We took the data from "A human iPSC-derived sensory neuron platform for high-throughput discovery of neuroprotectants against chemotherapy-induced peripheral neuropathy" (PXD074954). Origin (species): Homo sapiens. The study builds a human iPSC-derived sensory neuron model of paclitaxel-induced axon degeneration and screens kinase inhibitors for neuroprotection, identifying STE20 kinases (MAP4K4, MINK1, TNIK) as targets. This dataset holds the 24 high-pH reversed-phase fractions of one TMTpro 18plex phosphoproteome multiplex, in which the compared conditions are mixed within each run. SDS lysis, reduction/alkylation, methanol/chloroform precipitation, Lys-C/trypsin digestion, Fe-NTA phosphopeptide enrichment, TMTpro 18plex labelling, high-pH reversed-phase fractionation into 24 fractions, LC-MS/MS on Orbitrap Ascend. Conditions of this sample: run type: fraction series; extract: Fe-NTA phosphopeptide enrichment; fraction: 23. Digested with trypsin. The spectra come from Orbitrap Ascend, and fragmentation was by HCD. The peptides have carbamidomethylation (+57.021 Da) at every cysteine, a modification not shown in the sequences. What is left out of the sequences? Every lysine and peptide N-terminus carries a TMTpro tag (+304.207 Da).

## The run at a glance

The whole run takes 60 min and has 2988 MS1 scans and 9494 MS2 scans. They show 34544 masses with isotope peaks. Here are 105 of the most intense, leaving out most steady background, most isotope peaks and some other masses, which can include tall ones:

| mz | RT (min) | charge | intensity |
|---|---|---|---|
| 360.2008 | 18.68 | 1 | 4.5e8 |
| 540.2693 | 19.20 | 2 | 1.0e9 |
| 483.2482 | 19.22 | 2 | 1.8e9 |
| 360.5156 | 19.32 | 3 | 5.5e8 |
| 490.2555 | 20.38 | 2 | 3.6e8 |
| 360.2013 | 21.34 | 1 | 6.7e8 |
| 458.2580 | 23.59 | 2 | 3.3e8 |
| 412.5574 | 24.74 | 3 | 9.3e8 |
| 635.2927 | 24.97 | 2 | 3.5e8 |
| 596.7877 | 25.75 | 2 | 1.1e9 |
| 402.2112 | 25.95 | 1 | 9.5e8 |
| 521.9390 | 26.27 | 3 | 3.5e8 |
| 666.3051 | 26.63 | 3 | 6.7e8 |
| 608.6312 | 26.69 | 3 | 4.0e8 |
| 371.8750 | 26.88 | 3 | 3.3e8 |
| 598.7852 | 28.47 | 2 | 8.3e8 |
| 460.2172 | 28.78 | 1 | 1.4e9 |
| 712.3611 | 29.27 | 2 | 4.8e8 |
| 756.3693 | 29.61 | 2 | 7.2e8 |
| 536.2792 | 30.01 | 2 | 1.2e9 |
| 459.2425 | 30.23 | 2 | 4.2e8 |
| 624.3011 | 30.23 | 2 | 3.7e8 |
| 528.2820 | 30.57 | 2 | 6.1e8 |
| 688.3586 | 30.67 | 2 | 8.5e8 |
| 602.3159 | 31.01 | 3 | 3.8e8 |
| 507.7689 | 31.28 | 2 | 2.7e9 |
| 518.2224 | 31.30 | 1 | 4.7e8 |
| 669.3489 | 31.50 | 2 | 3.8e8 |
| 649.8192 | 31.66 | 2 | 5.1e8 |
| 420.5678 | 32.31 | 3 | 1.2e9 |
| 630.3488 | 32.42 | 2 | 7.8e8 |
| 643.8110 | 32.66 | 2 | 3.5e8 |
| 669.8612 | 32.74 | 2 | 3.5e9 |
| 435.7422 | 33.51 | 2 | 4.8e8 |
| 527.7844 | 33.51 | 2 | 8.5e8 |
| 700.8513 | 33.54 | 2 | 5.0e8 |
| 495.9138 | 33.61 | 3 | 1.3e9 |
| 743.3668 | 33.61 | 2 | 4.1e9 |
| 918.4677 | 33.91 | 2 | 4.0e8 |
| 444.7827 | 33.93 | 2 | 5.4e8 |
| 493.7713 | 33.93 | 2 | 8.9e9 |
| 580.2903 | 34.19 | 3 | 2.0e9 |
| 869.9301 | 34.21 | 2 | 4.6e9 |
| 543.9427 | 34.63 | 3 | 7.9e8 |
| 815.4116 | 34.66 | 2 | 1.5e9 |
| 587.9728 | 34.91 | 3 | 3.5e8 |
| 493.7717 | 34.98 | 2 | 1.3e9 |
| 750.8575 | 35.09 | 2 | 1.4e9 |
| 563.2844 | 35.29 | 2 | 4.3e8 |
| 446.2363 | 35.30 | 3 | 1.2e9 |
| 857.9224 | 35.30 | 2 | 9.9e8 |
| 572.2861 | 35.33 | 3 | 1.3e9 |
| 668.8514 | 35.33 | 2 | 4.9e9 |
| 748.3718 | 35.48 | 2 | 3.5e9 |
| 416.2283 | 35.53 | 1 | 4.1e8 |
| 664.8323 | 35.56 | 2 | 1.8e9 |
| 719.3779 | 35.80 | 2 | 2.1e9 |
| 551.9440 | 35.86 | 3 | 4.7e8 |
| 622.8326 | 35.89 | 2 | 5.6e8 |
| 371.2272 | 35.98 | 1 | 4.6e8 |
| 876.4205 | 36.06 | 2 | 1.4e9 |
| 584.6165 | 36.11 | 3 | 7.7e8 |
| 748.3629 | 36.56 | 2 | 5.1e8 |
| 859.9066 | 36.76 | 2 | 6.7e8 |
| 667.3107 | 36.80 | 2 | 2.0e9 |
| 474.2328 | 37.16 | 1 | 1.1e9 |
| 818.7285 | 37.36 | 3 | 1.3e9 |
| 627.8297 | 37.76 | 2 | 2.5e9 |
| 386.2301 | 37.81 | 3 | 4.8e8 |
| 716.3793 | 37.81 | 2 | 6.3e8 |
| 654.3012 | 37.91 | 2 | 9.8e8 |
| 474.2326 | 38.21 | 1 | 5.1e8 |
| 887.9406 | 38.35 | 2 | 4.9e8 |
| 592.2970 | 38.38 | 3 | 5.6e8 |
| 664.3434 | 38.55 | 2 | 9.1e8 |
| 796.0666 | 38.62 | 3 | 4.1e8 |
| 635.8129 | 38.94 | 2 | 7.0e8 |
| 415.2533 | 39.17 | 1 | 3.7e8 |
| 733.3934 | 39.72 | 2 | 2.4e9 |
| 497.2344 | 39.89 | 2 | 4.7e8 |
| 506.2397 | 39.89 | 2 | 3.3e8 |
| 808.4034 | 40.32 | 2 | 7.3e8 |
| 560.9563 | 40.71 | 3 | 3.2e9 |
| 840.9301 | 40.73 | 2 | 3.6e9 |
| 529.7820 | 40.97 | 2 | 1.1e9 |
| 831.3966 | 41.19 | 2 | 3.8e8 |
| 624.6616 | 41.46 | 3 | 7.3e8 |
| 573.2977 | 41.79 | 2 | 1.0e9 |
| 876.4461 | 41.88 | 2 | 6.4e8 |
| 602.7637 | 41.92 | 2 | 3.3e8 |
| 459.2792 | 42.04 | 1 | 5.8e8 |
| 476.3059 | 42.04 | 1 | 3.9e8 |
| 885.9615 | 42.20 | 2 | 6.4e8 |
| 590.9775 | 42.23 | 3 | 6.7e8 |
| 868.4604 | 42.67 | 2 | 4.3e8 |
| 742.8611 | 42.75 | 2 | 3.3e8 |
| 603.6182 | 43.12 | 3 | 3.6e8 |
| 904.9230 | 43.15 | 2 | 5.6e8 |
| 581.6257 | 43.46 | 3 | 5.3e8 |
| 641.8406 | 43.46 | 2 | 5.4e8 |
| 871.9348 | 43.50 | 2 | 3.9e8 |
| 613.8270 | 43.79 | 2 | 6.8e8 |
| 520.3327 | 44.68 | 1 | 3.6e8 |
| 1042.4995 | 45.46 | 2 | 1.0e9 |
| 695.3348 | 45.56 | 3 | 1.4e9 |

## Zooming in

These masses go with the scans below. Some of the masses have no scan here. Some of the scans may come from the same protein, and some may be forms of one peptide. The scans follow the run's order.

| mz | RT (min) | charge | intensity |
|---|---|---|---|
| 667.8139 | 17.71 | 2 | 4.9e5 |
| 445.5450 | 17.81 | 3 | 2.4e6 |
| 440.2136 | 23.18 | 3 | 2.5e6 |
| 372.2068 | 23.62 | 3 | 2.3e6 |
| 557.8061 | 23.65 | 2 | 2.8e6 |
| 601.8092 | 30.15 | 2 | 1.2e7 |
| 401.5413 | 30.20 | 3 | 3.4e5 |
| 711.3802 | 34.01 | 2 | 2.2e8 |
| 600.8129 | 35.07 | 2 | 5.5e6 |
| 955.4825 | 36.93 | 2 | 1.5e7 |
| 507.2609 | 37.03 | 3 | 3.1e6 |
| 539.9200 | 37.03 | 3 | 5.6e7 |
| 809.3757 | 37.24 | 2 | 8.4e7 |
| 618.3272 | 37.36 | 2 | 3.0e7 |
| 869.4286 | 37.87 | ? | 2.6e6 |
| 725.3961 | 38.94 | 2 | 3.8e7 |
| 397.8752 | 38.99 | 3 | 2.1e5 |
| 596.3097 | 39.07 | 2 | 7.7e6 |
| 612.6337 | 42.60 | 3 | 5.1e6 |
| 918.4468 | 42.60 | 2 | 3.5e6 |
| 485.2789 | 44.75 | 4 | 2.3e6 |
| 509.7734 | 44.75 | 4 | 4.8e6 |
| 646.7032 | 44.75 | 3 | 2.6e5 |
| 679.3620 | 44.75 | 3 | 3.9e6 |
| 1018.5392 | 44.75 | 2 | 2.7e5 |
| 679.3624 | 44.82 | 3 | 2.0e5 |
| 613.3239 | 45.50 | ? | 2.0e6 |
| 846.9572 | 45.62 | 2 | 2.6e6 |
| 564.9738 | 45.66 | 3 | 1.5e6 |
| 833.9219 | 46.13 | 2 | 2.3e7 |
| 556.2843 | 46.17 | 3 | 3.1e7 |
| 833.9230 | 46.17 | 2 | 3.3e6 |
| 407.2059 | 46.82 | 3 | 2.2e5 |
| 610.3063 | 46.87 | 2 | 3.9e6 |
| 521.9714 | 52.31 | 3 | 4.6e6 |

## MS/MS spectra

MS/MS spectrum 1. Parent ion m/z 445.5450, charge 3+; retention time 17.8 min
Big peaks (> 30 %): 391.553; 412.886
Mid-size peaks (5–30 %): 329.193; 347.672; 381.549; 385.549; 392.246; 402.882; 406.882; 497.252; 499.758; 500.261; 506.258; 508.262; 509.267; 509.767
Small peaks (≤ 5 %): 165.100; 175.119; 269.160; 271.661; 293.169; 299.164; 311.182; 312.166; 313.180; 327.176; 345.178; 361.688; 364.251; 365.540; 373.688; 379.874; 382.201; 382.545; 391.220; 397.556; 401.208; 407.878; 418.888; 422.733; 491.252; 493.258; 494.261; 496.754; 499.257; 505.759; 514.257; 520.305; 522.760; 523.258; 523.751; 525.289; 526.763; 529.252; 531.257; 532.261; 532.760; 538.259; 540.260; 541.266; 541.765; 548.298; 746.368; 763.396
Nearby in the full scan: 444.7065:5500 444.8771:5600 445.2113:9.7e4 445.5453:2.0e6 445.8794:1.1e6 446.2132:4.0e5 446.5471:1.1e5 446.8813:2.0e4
Peak assignments: 165.100 [y3++]; 175.119 [y1]; 271.661 [y5++]; 311.182 [y3-H2O]; 312.166 [y3-NH3]; 313.180 [y6-CH4SO++]; 329.193 [y3]; 345.178 [y6++]; 364.251 [a1]; 392.246 [b1]; 412.886 [parent-H3PO4+++]; 525.289 [y5-NH3]; 548.298 [b3-H3PO4]
Top candidate: SS(+79.97)SM(+15.99)GRPGR (45%) / SSS(+79.97)M(+15.99)GRPGR (45%)
Too few site-determining ions to place the modification firmly.
Protein: PH and SEC7 domain-containing protein 3 (PSD3, Q9NYI0)

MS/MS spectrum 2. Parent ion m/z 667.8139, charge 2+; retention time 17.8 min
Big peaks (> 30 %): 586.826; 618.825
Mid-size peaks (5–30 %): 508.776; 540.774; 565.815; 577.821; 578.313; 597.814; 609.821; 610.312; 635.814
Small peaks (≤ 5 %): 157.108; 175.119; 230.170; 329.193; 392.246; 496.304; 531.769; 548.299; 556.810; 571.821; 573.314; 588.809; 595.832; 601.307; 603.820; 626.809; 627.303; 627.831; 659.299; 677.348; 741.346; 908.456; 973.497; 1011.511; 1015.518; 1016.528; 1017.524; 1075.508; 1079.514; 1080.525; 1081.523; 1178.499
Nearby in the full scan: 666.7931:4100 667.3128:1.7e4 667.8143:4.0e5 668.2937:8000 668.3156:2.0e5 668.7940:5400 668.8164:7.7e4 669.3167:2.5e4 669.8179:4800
Peak assignments: 157.108 [y1-H2O]; 175.119 [y1]; 329.193 [y3]; 392.246 [b1]; 531.769 [b8-H3PO4++]; 548.299 [b3-H3PO4]; 618.825 [parent-H3PO4++]; 635.814 [parent-CH4SO++]; 659.299 [parent-NH3++]; 908.456 [b6-H3PO4]
Top candidate: SS(+79.97)SM(+15.99)GRPGR (55%) / SSS(+79.97)M(+15.99)GRPGR (40%)
Too few site-determining ions to place the modification firmly.
Protein: PH and SEC7 domain-containing protein 3 (PSD3, Q9NYI0)

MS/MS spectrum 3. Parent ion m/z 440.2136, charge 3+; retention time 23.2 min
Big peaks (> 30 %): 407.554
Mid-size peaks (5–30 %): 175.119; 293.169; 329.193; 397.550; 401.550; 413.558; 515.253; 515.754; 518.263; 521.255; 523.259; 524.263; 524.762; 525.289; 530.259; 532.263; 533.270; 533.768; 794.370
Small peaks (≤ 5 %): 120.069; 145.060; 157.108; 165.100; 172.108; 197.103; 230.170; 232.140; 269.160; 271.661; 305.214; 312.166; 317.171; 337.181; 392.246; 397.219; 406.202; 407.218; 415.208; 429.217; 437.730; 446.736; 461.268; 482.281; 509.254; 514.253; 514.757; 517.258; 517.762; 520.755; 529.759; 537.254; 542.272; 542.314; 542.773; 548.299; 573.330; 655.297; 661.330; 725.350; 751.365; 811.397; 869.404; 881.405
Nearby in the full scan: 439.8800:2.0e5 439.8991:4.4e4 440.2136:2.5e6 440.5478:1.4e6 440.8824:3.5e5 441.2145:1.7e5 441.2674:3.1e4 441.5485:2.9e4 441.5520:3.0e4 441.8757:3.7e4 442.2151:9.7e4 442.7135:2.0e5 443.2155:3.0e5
Peak assignments: 157.108 [y1-H2O]; 165.100 [y3++]; 175.119 [y1]; 232.140 [y2]; 271.661 [y5++]; 305.214 [cleaved tag]; 312.166 [y3-NH3]; 329.193 [y3]; 337.181 [y6++]; 392.246 [b1]; 407.554 [parent-H3PO4+++]; 415.208 [y8-H3PO4++]; 446.736 [b6-H3PO4++]; 461.268 [b2-H3PO4]; 525.289 [y5-NH3]; 542.314 [y5]; 548.299 [b3-H3PO4]
Top candidate: SS(+79.97)SMGRPGR (55%) / SSS(+79.97)MGRPGR (40%)
Too few site-determining ions to place the modification firmly.
Protein: PH and SEC7 domain-containing protein 3 (PSD3, Q9NYI0)

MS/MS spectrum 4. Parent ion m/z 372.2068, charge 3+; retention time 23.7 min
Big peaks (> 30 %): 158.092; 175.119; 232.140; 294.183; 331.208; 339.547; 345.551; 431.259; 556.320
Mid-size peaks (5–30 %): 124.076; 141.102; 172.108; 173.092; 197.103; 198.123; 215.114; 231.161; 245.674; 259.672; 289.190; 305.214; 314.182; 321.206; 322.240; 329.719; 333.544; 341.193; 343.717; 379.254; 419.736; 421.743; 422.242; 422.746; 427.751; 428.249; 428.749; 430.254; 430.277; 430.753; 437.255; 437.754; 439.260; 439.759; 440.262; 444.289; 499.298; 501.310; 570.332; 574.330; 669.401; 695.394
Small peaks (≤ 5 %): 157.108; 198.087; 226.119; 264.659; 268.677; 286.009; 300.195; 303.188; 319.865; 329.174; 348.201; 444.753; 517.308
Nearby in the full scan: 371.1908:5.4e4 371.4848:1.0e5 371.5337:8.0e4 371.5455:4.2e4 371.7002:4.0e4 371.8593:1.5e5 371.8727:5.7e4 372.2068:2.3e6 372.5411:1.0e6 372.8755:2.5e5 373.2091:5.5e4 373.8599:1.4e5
Peak assignments: 157.108 [y1-H2O]; 158.092 [y1-NH3]; 175.119 [y1]; 215.114 [y2-NH3]; 231.161 [b1++]; 232.140 [y2]; 259.672 [b2++]; 294.183 [b3-H3PO4++]; 305.214 [cleaved tag]; 314.182 [y3-NH3]; 331.208 [y3]; 339.547 [parent-H3PO4+++]; 343.717 [b4-H3PO4++]; 430.277 [y4]; 499.298 [y5-H3PO4]; 501.310 [b2-NH3]; 556.320 [y6-H3PO4]
Top candidate: RGS(+79.97)VVGR (99%)
Protein: Sorting nexin-33 (SNX33, Q8WV41)

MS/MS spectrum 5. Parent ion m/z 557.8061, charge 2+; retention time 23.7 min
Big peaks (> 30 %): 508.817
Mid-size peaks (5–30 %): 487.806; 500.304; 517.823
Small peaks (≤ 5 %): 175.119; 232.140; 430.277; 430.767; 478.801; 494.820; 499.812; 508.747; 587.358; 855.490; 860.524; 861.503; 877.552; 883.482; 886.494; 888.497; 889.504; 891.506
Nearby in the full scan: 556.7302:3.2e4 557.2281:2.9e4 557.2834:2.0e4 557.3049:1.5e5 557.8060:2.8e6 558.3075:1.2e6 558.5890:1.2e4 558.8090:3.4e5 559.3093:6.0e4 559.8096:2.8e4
Same neutral mass as scan 4, at another charge and at about the same time. The peaks in common include that scan's y1, y2 and y4.
Peak assignments: 175.119 [y1]; 232.140 [y2]; 430.277 [y4]; 508.817 [parent-H3PO4++]; 587.358 [b3-H3PO4]; 883.482 [b5]
Top candidate: RGS(+79.97)VVGR (98%)
Protein: Sorting nexin-33 (SNX33, Q8WV41)

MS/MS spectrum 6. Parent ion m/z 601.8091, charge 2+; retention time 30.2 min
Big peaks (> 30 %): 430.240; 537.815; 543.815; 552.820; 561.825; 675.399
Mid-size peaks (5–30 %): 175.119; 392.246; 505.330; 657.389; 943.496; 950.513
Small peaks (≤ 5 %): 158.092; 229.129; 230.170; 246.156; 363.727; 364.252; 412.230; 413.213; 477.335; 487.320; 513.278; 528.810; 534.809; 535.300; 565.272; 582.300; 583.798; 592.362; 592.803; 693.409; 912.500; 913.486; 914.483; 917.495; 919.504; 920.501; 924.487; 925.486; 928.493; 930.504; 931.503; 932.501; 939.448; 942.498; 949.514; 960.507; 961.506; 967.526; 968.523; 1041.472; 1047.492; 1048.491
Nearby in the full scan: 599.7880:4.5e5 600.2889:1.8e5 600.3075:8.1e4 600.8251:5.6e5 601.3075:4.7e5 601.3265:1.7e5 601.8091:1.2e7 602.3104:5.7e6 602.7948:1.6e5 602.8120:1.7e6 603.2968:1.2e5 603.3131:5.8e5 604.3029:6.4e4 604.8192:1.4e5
Peak assignments: 158.092 [y1-NH3]; 175.119 [y1]; 229.129 [y2-NH3]; 246.156 [y2]; 364.252 [a1]; 392.246 [b1]; 412.230 [y4-H2O]; 413.213 [y4-NH3]; 430.240 [y4]; 477.335 [a2]; 487.320 [b2-H2O]; 505.330 [b2]; 513.278 [y5-H3PO4]; 552.820 [parent-H3PO4++]; 592.362 [b3]; 592.803 [parent-H2O++]; 675.399 [b4-H3PO4]; 939.448 [b6-H2O]
Top candidate: SIST(+79.97)PSAR (99%)
Protein: C-myc promoter-binding protein (DENND4A, Q7Z401)

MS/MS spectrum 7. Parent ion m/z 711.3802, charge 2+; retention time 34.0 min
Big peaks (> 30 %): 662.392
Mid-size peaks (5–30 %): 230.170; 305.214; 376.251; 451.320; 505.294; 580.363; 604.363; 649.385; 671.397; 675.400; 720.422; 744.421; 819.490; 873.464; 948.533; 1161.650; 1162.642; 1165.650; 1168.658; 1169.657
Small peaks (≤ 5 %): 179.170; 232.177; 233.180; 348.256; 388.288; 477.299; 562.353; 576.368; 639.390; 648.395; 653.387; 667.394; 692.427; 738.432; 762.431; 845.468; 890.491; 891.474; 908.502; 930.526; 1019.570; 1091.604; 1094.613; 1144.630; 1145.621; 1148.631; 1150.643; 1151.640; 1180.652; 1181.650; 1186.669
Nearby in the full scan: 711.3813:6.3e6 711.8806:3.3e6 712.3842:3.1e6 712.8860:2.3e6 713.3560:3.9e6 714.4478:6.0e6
Peak assignments: 305.214 [cleaved tag]; 348.256 [a1]; 376.251 [b1]; 451.320 [y1]; 477.299 [a2]; 505.294 [b2]; 562.353 [y2-H2O]; 576.368 [a3]; 580.363 [y2]; 604.363 [b3]; 649.385 [y3-H3PO4]; 662.392 [parent-H3PO4++]; 675.400 [b4]; 720.422 [y4-H3PO4]; 744.421 [b5-H3PO4]; 819.490 [y5-H3PO4]; 873.464 [b6-H3PO4]; 948.533 [y6-H3PO4]
Top candidate: AEVAS(+79.97)EK (99%)
Protein: A-kinase anchor protein 12 (AKAP12, Q02952)

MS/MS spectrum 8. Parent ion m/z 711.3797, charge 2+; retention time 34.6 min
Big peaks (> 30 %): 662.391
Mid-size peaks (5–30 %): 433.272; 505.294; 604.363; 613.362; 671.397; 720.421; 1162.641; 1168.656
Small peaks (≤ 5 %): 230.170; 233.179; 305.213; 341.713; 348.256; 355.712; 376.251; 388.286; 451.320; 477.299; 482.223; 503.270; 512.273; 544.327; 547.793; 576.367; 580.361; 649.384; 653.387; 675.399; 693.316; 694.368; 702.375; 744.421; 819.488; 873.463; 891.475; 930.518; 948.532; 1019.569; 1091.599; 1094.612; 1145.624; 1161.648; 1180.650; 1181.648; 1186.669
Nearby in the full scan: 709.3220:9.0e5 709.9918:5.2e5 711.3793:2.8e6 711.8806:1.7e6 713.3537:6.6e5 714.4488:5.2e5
The same precursor as scan 7. Recurring here: that scan's b1, b2, b3, b4, y1 and y2.
Peak assignments: 305.213 [cleaved tag]; 348.256 [a1]; 376.251 [b1]; 451.320 [y1]; 477.299 [a2]; 505.294 [b2]; 576.367 [a3]; 580.361 [y2]; 604.363 [b3]; 649.384 [y3-H3PO4]; 662.391 [parent-H3PO4++]; 675.399 [b4]; 702.375 [parent-H2O++]; 720.421 [y4-H3PO4]; 744.421 [b5-H3PO4]; 819.488 [y5-H3PO4]; 873.463 [b6-H3PO4]; 948.532 [y6-H3PO4]
Top candidate: AEVAS(+79.97)EK (99%)
Protein: A-kinase anchor protein 12 (AKAP12, Q02952)

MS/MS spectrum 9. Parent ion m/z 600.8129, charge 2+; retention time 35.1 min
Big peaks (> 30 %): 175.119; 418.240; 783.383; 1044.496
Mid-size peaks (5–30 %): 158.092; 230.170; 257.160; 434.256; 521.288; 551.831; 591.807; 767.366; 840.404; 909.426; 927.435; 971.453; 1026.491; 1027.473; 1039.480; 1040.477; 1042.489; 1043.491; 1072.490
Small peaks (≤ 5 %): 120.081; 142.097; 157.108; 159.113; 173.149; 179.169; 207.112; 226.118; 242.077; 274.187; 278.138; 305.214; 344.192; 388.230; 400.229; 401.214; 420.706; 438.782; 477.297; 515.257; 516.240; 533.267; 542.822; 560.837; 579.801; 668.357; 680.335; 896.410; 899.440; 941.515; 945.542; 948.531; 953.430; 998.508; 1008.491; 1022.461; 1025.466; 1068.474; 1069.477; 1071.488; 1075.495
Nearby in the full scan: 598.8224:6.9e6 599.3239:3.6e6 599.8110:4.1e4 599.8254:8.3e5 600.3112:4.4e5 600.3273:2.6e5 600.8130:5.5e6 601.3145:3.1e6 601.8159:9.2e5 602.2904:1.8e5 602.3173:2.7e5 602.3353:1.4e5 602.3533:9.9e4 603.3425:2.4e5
Peak assignments: 120.081 [immonium F]; 157.108 [y1-H2O]; 158.092 [y1-NH3]; 175.119 [y1]; 257.160 [y2-NH3]; 274.187 [y2]; 305.214 [cleaved tag]; 344.192 [y3-NH3]; 400.229 [y4-H2O]; 401.214 [y4-NH3]; 418.240 [y4]; 434.256 [b1]; 515.257 [y5-H2O]; 516.240 [y5-NH3]; 521.288 [b2]; 533.267 [y5]; 591.807 [parent-H2O++]; 668.357 [b3]; 680.335 [y6]; 767.366 [y7]; 783.383 [b4]; 840.404 [b5]; 899.440 [a6]; 909.426 [b6-H2O]; 927.435 [b6]; 1008.491 [b7-H2O]
Top candidate: ESFDGSVR (99%)
Protein: Nucleolin (NCL, P19338)

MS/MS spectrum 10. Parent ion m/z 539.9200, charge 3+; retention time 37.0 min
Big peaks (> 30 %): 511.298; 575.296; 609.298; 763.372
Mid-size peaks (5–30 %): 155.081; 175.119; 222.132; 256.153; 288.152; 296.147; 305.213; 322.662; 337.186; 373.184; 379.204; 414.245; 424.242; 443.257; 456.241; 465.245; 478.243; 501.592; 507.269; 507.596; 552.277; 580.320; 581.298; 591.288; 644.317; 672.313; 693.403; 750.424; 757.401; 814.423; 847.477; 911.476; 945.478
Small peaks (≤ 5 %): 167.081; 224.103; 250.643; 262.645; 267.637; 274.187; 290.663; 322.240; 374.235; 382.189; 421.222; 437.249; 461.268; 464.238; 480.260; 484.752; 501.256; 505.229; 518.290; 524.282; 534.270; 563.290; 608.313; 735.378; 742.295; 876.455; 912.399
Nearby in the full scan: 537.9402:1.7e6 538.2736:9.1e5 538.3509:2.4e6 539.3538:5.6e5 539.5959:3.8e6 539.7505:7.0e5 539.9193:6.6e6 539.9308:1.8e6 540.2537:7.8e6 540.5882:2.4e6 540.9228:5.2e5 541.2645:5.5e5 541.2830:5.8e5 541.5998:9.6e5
Peak assignments: 155.081 [GP internal]; 175.119 [y1]; 256.153 [y5-CH4SO++]; 274.187 [y2]; 288.152 [y5++]; 305.213 [cleaved tag]; 322.662 [y6-H3PO4++]; 379.204 [y7-H3PO4++]; 414.245 [y4-CH4SO]; 421.222 [y3]; 437.249 [a1]; 456.241 [y9-H3PO4++]; 465.245 [b1]; 478.243 [y4]; 484.752 [y10-H3PO4++]; 505.229 [y9++]; 511.298 [y5-CH4SO]; 524.282 [a2]; 534.270 [b2-H2O]; 552.277 [b2]; 575.296 [y5]; 581.298 [a3]; 591.288 [b3-H2O]; 609.298 [b3]; 644.317 [y6-H3PO4]; 735.378 [a5]; 742.295 [y6]; 757.401 [y7-H3PO4]; 763.372 [b5]; 814.423 [y8-H3PO4]; 876.455 [b6]; 911.476 [y9-H3PO4]; 912.399 [y8]; 945.478 [b7-H3PO4]
Top candidate: CSGPGLS(+79.97)PGM(+15.99)VR (99%)
Protein: Filamin-A (FLNA, P21333)

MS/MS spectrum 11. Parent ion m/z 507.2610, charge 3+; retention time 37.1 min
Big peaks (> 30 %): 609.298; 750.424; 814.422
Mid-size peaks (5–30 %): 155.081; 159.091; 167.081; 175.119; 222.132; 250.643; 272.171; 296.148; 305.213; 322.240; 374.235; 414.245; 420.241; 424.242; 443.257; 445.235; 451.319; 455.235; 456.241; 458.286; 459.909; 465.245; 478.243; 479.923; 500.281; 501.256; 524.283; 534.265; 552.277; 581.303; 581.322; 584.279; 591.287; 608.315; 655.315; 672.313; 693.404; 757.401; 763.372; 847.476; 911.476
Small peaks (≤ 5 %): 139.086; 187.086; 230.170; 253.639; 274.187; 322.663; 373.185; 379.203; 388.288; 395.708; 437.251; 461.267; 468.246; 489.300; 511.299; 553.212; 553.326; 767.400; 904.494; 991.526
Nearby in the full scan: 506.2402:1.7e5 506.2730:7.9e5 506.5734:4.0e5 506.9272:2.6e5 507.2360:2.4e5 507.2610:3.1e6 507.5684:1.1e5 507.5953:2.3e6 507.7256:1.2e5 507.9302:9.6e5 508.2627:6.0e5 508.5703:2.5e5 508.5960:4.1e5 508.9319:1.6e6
Against scan 10, this peptide measures about 97.98 Da lighter. Recurring here: that scan's b1, b2, b3, b5, y1, y2 and y4. Shifted by that mass, divided by the ion's charge: scan 10's y8 to 814.422, y9++ to 456.241.
Peak assignments: 139.086 [S(-18.01)P-CO internal]; 155.081 [GP internal]; 167.081 [S(-18.01)P internal]; 175.119 [y1]; 274.187 [y2]; 305.213 [cleaved tag]; 322.663 [y6++]; 379.203 [y7++]; 414.245 [y4-CH4SO]; 424.242 [y9-CH4SO++]; 437.251 [a1]; 456.241 [y9++]; 465.245 [b1]; 478.243 [y4]; 501.256 [parent-H2O+++]; 511.299 [y5-CH4SO]; 524.283 [a2]; 534.265 [b2-H2O]; 552.277 [b2]; 581.303 [a3]; 591.287 [b3-H2O]; 609.298 [b3]; 693.404 [y7-CH4SO]; 750.424 [y8-CH4SO]; 757.401 [y7]; 763.372 [b5]; 814.422 [y8]; 847.476 [y9-CH4SO]; 904.494 [y10-CH4SO]; 911.476 [y9]; 991.526 [y11-CH4SO]
Top candidate: CSGPGLS(-18.01)PGM(+15.99)VR (85%) / something else (15%)
Protein: Filamin-A (FLNA, P21333)

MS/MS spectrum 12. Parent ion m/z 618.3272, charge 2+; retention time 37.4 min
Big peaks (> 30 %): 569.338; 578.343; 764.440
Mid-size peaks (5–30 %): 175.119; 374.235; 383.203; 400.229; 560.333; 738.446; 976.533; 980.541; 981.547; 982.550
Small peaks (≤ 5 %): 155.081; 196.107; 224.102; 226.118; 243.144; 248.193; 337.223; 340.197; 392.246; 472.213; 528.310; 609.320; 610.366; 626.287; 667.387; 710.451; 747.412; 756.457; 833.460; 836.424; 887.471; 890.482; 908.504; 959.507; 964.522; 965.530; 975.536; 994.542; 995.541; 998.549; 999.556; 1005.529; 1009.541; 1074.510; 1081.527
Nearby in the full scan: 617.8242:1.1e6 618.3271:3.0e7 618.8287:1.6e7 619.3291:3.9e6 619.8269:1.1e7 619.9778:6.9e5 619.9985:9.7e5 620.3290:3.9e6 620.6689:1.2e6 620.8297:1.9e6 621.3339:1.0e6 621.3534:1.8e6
Peak assignments: 155.081 [PG internal]; 175.119 [y1]; 226.118 [PGA internal]; 383.203 [y4-NH3]; 400.229 [y4]; 472.213 [b1]; 528.310 [b3-H3PO4]; 569.338 [parent-H3PO4++]; 609.320 [parent-H2O++]; 610.366 [y6]; 626.287 [b3]; 667.387 [y7]; 738.446 [b5-H3PO4]; 747.412 [y8-NH3]; 764.440 [y8]; 836.424 [b5]
Top candidate: S(+79.97)PGPLPGAR (99%)
Protein: Insulin gene enhancer protein ISL-2 (ISL2, Q96A47)

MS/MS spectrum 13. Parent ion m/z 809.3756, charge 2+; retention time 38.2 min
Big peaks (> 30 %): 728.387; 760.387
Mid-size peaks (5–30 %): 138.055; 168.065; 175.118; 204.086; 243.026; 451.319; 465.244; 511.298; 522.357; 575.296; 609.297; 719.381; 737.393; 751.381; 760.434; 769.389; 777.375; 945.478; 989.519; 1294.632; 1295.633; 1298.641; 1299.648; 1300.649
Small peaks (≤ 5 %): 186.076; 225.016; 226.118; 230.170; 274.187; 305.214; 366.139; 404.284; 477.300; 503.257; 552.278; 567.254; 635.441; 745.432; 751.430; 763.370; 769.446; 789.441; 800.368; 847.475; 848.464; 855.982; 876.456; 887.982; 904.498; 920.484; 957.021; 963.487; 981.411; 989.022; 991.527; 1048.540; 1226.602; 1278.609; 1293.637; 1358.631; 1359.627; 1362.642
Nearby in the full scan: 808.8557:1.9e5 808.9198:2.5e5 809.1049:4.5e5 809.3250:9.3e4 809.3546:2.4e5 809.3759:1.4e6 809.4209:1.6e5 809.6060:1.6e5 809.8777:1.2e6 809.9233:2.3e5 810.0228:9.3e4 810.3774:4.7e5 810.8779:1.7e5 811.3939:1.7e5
The same neutral mass as scan 10, at another charge. Recurring here: that scan's b1, b2, b3, b5, b6, y1, y2 and y5.
Peak assignments: 175.118 [y1]; 274.187 [y2]; 305.214 [cleaved tag]; 465.244 [b1]; 511.298 [y5-CH4SO]; 552.278 [b2]; 575.296 [y5]; 609.297 [b3]; 760.387 [parent-H3PO4++]; 763.370 [b5]; 777.375 [parent-CH4SO++]; 800.368 [parent-H2O++]; 848.464 [a6]; 876.456 [b6]; 945.478 [b7-H3PO4]
Top candidate: CSGPGLS(+79.97)PGM(+15.99)VR (99%)
Protein: Filamin-A (FLNA, P21333)

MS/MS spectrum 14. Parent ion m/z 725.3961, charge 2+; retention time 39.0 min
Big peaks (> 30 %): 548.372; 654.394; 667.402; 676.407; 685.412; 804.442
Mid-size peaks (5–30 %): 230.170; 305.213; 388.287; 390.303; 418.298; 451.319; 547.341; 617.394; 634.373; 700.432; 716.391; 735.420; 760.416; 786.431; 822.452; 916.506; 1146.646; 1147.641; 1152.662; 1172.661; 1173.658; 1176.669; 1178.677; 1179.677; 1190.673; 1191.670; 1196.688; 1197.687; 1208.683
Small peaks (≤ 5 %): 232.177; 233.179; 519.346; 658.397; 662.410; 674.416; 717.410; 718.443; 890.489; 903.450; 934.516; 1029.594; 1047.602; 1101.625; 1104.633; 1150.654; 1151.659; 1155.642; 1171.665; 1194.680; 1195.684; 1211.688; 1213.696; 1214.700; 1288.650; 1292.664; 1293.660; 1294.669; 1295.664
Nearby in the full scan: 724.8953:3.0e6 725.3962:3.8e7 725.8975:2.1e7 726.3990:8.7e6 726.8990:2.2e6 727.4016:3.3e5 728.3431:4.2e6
Peak assignments: 305.213 [cleaved tag]; 390.303 [a1]; 418.298 [b1]; 451.319 [y1]; 519.346 [a2]; 547.341 [b2]; 548.372 [y2]; 617.394 [y3-H3PO4]; 634.373 [b3]; 676.407 [parent-H3PO4++]; 716.391 [parent-H2O++]; 717.410 [b4-H2O]; 718.443 [y4-H3PO4]; 735.420 [b4]; 804.442 [b5-H3PO4]; 903.450 [y5]; 934.516 [y6-H3PO4]
Top candidate: LESTS(+79.97)PK (80%) / IESTS(+79.97)PK (20%)
Leucine and isoleucine cannot be told apart here.
Protein: Protein ENL (MLLT1, Q03111) (or a close relative)

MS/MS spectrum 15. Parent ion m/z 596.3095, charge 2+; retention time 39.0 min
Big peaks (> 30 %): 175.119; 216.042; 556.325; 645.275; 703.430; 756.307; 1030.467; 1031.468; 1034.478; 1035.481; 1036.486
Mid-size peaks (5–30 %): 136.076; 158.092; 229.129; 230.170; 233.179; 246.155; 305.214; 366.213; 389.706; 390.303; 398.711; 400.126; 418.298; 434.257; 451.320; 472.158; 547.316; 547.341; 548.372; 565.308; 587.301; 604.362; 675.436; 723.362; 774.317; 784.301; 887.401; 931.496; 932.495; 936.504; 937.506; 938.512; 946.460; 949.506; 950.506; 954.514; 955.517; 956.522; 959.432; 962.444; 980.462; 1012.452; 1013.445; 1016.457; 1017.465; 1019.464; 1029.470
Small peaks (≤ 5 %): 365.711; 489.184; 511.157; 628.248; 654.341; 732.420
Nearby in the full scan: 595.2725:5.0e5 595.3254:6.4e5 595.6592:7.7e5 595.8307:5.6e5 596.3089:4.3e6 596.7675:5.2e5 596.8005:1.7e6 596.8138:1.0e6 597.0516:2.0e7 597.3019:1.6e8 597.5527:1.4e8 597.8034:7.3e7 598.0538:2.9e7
Peak assignments: 136.076 [immonium Y]; 158.092 [y1-NH3]; 175.119 [y1]; 216.042 [immonium Y(ph)]; 229.129 [y2-NH3]; 246.155 [y2]; 305.214 [cleaved tag]; 390.303 [a1]; 400.126 [GVY(+79.97) internal]; 418.298 [b1]; 472.158 [y3-NH3]; 489.184 [y3]; 547.316 [parent-H3PO4++]; 547.341 [b2]; 587.301 [parent-H2O++]; 604.362 [b3]; 628.248 [y5-NH3]; 645.275 [y5]; 675.436 [a4]; 703.430 [b4]; 756.307 [y6-H2O]; 774.317 [y6]; 946.460 [b5]
Top candidate: IEGVY(+79.97)AR (99%)
Protein: Large ribosomal subunit protein eL33 (RPL35A, P18077)

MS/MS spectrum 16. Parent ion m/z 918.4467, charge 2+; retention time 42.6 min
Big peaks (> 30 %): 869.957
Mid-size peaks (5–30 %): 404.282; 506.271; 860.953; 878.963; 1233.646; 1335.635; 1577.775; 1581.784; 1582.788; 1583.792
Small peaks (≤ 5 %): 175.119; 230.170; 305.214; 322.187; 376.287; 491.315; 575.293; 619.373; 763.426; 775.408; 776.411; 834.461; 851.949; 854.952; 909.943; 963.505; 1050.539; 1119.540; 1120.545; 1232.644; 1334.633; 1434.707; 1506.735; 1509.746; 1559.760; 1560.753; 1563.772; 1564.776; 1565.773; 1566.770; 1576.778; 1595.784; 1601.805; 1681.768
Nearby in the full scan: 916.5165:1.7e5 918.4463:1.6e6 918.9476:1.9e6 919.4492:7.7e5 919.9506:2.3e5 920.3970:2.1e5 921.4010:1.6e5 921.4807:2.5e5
Peak assignments: 175.119 [y1]; 305.214 [cleaved tag]; 322.187 [y2]; 376.287 [a1]; 404.282 [b1]; 491.315 [b2]; 506.271 [y4]; 575.293 [y5-H3PO4]; 619.373 [b3]; 763.426 [b5]; 775.408 [y7-H3PO4]; 834.461 [b6]; 963.505 [b7]; 1050.539 [b8]; 1119.540 [y11-H3PO4]; 1232.644 [b10-H3PO4]; 1334.633 [y13-H3PO4]
Top candidate: VSQGSAESLS(+79.97)PSFR (99%)
Protein: Inactive tyrosine-protein kinase PRAG1 (PRAG1, Q86YV5)

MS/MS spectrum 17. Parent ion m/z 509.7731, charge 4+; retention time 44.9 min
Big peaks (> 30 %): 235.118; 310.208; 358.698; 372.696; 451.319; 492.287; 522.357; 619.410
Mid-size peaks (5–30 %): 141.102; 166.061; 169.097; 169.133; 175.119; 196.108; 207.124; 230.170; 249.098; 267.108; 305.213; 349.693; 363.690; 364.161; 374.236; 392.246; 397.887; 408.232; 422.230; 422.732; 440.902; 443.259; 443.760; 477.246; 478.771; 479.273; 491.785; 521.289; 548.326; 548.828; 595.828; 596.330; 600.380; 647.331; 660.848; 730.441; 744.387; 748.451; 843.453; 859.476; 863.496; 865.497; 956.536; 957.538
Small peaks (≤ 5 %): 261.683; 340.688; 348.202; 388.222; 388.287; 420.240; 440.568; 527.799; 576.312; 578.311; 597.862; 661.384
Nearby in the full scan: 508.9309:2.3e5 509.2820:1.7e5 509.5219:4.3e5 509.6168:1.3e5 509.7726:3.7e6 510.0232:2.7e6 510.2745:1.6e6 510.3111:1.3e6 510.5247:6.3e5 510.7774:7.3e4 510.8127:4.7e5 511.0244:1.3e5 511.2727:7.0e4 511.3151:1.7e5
Peak assignments: 141.102 [PA-CO internal]; 169.097 [PA internal]; 207.124 [PH-CO internal]; 235.118 [PH internal]; 249.098 [HE-H2O internal]; 261.683 [y2++]; 267.108 [HE internal]; 305.213 [cleaved tag]; 310.208 [y3++]; 348.202 [LPH internal]; 364.161 [PHE internal]; 392.246 [b1]; 443.259 [y5++]; 451.319 [y1]; 477.246 [LPHE internal]; 491.785 [y6++]; 521.289 [b2]; 522.357 [y2]; 548.326 [y7++]; 548.828 [y7++ isotope]; 578.311 [b3]; 595.828 [b9-H3PO4++]; 596.330 [b9-H3PO4++ isotope]; 597.862 [y8++]; 619.410 [y3]; 647.331 [b4-H3PO4]; 730.441 [y4-H2O]; 744.387 [b5-H3PO4]; 748.451 [y4]; 843.453 [b6-H3PO4]; 956.536 [b7-H3PO4]; 957.538 [b7-H3PO4 isotope]
Top candidate: SEGS(+79.97)PVLPHEPAK (99%)
Protein: TRAF2 and NCK-interacting protein kinase (TNIK, Q9UKE5)

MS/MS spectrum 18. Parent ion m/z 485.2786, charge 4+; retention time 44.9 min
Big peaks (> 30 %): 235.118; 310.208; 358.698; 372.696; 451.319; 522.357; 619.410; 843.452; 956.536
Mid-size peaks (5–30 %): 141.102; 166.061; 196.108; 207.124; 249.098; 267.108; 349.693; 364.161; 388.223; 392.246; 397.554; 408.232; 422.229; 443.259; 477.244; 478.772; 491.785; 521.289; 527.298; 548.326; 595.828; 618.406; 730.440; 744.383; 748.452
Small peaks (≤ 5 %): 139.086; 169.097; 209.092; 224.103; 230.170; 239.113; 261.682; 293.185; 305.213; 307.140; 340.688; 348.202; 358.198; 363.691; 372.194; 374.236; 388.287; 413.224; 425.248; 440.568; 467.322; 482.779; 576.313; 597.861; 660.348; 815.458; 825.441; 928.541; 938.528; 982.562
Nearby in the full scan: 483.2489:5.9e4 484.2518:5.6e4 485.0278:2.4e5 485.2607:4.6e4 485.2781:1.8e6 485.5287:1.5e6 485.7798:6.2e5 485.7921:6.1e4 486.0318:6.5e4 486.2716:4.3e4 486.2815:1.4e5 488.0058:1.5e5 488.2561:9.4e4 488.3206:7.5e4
Relative to scan 17, the neutral mass is about 97.98 Da lighter. The peaks in common include scan 17's y2++, y3, y3++, y4, y5++, y6++, y7++ and y8++.
Peak assignments: 141.102 [PA-CO internal]; 169.097 [PA internal]; 207.124 [PH-CO internal]; 224.103 [GS(-18.01)P internal]; 235.118 [PH internal]; 239.113 [HE-CO internal]; 249.098 [HE-H2O internal]; 261.682 [y2++]; 267.108 [HE internal]; 305.213 [cleaved tag]; 310.208 [y3++]; 348.202 [LPH internal]; 364.161 [PHE internal]; 392.246 [b1]; 443.259 [y5++]; 451.319 [y1]; 477.244 [LPHE internal]; 482.779 [y6-H2O++]; 491.785 [y6++]; 521.289 [b2]; 522.357 [y2]; 548.326 [y7++]; 595.828 [b9++]; 597.861 [y8++]; 619.410 [y3]; 660.348 [b10++]; 730.440 [y4-H2O]; 744.383 [b5]; 748.452 [y4]; 815.458 [a6]; 825.441 [b6-H2O]; 843.452 [b6]; 928.541 [a7]; 938.528 [b7-H2O]; 956.536 [b7]; 982.562 [y6]
Top candidate: SEGS(-18.01)PVLPHEPAK (85%) / something else (15%)
Protein: TRAF2 and NCK-interacting protein kinase (TNIK, Q9UKE5)

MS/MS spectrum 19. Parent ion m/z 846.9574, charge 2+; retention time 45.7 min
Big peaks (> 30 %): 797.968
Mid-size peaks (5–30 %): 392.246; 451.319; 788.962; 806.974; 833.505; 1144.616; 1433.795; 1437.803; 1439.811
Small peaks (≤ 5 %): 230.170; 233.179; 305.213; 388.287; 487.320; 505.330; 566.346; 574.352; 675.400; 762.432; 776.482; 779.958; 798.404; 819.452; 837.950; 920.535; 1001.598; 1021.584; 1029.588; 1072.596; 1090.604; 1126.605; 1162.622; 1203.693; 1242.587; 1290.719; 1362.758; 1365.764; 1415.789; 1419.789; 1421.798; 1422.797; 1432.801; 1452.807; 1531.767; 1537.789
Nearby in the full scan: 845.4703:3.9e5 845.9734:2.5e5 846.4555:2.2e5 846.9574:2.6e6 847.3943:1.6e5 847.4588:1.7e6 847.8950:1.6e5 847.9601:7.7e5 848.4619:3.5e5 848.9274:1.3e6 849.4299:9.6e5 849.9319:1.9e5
Peak assignments: 305.213 [cleaved tag]; 392.246 [b1]; 451.319 [y1]; 487.320 [b2-H2O]; 505.330 [b2]; 566.346 [y2]; 574.352 [b3-H3PO4]; 675.400 [b4-H3PO4]; 762.432 [b5-H3PO4]; 776.482 [y4]; 797.968 [parent-H3PO4++]; 819.452 [b6-H3PO4]; 833.505 [y5]; 837.950 [parent-H2O++]; 920.535 [y6]; 1021.584 [y7]; 1029.588 [b8-H3PO4]; 1090.604 [y8-H3PO4]; 1144.616 [b9-H3PO4]; 1203.693 [y9-H3PO4]; 1242.587 [b9]
Top candidate: SIS(+79.97)TSGPLDK (98%)
Protein: C-myc promoter-binding protein (DENND4A, Q7Z401)

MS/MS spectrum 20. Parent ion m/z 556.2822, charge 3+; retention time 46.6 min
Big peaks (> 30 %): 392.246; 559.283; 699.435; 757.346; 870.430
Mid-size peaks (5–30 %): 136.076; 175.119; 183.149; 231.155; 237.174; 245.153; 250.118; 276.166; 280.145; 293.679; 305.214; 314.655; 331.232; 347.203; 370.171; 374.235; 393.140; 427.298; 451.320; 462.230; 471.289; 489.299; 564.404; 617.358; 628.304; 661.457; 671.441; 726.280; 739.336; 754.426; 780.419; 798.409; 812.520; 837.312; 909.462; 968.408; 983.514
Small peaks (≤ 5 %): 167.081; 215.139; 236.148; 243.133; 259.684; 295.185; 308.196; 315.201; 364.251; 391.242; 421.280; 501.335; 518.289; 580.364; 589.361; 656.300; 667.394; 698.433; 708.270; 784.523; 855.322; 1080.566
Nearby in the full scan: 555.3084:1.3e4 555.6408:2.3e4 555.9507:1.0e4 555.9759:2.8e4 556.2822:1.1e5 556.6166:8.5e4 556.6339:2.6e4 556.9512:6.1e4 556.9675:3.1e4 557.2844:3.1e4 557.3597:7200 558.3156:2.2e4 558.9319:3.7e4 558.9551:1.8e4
Peak assignments: 175.119 [y1]; 215.139 [LE-CO internal]; 243.133 [LE internal]; 276.166 [y2]; 280.145 [y5++]; 305.214 [cleaved tag]; 308.196 [PPL internal]; 314.655 [y6-H3PO4++]; 347.203 [y3]; 364.251 [a1]; 392.246 [b1]; 421.280 [PPLL internal]; 462.230 [y4]; 471.289 [b2-H2O]; 489.299 [b2]; 559.283 [y5]; 628.304 [y6-H3PO4]; 671.441 [a4]; 699.435 [b4]; 708.270 [y6-H2O]; 726.280 [y6]; 757.346 [y7-H3PO4]; 784.523 [a5]; 812.520 [b5]; 837.312 [y7-H2O]; 855.322 [y7]; 870.430 [y8-H3PO4]; 968.408 [y8]; 983.514 [y9-H3PO4]; 1080.566 [y10-H3PO4]
Top candidate: SPPLLES(+79.97)PDATR (99%)
Protein: Sorting nexin-17 (SNX17, Q15036)

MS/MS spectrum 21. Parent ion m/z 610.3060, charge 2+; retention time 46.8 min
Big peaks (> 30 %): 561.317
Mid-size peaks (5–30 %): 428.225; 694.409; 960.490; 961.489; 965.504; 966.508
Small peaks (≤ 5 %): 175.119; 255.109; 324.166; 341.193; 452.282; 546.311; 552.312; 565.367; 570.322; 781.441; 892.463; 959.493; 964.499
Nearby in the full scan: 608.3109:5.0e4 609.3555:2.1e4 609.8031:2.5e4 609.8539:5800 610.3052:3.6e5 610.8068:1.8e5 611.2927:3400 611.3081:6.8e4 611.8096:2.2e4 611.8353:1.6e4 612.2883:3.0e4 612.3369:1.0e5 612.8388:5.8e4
Peak assignments: 175.119 [y1]; 341.193 [y3-H3PO4]; 428.225 [y4-H3PO4]; 452.282 [b1]; 561.317 [parent-H3PO4++]; 565.367 [b2]; 694.409 [b3]; 781.441 [b4]
Top candidate: FLESPS(+79.97)R (95%)
Protein: YEATS domain-containing protein 2 (YEATS2, Q9ULM3)

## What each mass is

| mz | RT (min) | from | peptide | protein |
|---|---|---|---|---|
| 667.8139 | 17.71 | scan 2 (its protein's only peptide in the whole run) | SS(+79.97)SM(+15.99)GRPGR (site uncertain) | PSD3 (rests on one peptide) |
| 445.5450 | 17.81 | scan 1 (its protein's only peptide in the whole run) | SS(+79.97)SM(+15.99)GRPGR (site uncertain) | PSD3 (rests on one peptide) |
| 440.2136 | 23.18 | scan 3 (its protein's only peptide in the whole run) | SS(+79.97)SMGRPGR (site uncertain) | PSD3 (rests on one peptide) |
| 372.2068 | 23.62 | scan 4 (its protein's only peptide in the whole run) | RGS(+79.97)VVGR | SNX33 (rests on one peptide) |
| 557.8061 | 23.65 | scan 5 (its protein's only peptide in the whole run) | RGS(+79.97)VVGR | SNX33 (rests on one peptide) |
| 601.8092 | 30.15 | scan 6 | SIST(+79.97)PSAR | DENND4A |
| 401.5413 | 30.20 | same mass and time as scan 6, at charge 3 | SIST(+79.97)PSAR | DENND4A |
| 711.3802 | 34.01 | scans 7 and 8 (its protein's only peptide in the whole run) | AEVAS(+79.97)EK | AKAP12 (rests on one peptide) |
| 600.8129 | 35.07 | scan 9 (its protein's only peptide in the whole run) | ESFDGSVR | NCL (rests on one peptide) |
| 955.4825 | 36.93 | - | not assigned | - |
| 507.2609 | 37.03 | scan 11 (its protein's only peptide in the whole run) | CSGPGLS(-18.01)PGM(+15.99)VR | FLNA (rests on one peptide) |
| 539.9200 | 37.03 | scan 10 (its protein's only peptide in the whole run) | CSGPGLS(+79.97)PGM(+15.99)VR | FLNA (rests on one peptide) |
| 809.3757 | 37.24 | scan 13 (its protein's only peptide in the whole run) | CSGPGLS(+79.97)PGM(+15.99)VR | FLNA (rests on one peptide) |
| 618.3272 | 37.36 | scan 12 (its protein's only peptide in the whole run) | S(+79.97)PGPLPGAR | ISL2 (rests on one peptide) |
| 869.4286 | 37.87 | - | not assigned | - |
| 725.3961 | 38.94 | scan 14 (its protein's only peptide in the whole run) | LESTS(+79.97)PK (I or L uncertain) | MLLT1 (or a close relative) (rests on one peptide) |
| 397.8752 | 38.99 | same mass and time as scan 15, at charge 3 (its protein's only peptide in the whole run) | IEGVY(+79.97)AR | RPL35A (rests on one peptide) |
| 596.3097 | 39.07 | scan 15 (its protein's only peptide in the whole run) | IEGVY(+79.97)AR | RPL35A (rests on one peptide) |
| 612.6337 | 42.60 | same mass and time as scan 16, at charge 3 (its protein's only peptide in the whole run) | VSQGSAESLS(+79.97)PSFR | PRAG1 (rests on one peptide) |
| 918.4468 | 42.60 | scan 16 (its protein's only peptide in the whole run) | VSQGSAESLS(+79.97)PSFR | PRAG1 (rests on one peptide) |
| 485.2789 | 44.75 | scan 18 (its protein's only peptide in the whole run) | SEGS(-18.01)PVLPHEPAK | TNIK (rests on one peptide) |
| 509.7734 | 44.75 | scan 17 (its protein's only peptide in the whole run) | SEGS(+79.97)PVLPHEPAK | TNIK (rests on one peptide) |
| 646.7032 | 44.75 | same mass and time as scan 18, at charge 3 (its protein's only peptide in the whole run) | SEGS(-18.01)PVLPHEPAK | TNIK (rests on one peptide) |
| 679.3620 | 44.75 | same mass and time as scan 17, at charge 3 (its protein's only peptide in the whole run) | SEGS(+79.97)PVLPHEPAK | TNIK (rests on one peptide) |
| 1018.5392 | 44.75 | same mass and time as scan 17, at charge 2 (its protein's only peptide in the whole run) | SEGS(+79.97)PVLPHEPAK | TNIK (rests on one peptide) |
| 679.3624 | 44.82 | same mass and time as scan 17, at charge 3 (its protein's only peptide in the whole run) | SEGS(+79.97)PVLPHEPAK | TNIK (rests on one peptide) |
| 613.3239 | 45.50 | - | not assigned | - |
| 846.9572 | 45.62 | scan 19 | SIS(+79.97)TSGPLDK | DENND4A |
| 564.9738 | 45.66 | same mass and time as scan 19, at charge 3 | SIS(+79.97)TSGPLDK | DENND4A |
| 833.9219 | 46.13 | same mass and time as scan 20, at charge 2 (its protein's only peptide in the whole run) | SPPLLES(+79.97)PDATR | SNX17 (rests on one peptide) |
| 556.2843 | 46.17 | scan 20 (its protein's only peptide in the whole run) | SPPLLES(+79.97)PDATR | SNX17 (rests on one peptide) |
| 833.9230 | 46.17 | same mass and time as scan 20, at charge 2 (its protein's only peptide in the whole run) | SPPLLES(+79.97)PDATR | SNX17 (rests on one peptide) |
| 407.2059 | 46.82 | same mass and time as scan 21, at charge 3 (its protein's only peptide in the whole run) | FLESPS(+79.97)R | YEATS2 (rests on one peptide) |
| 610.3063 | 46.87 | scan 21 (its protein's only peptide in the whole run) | FLESPS(+79.97)R | YEATS2 (rests on one peptide) |
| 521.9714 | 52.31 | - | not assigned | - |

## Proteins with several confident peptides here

- Scans 6 and 19: 2 peptides of C-myc promoter-binding protein (DENND4A, Q7Z401). These scans cover residues 1194-1201 and 1587-1596 of its 1863 residues.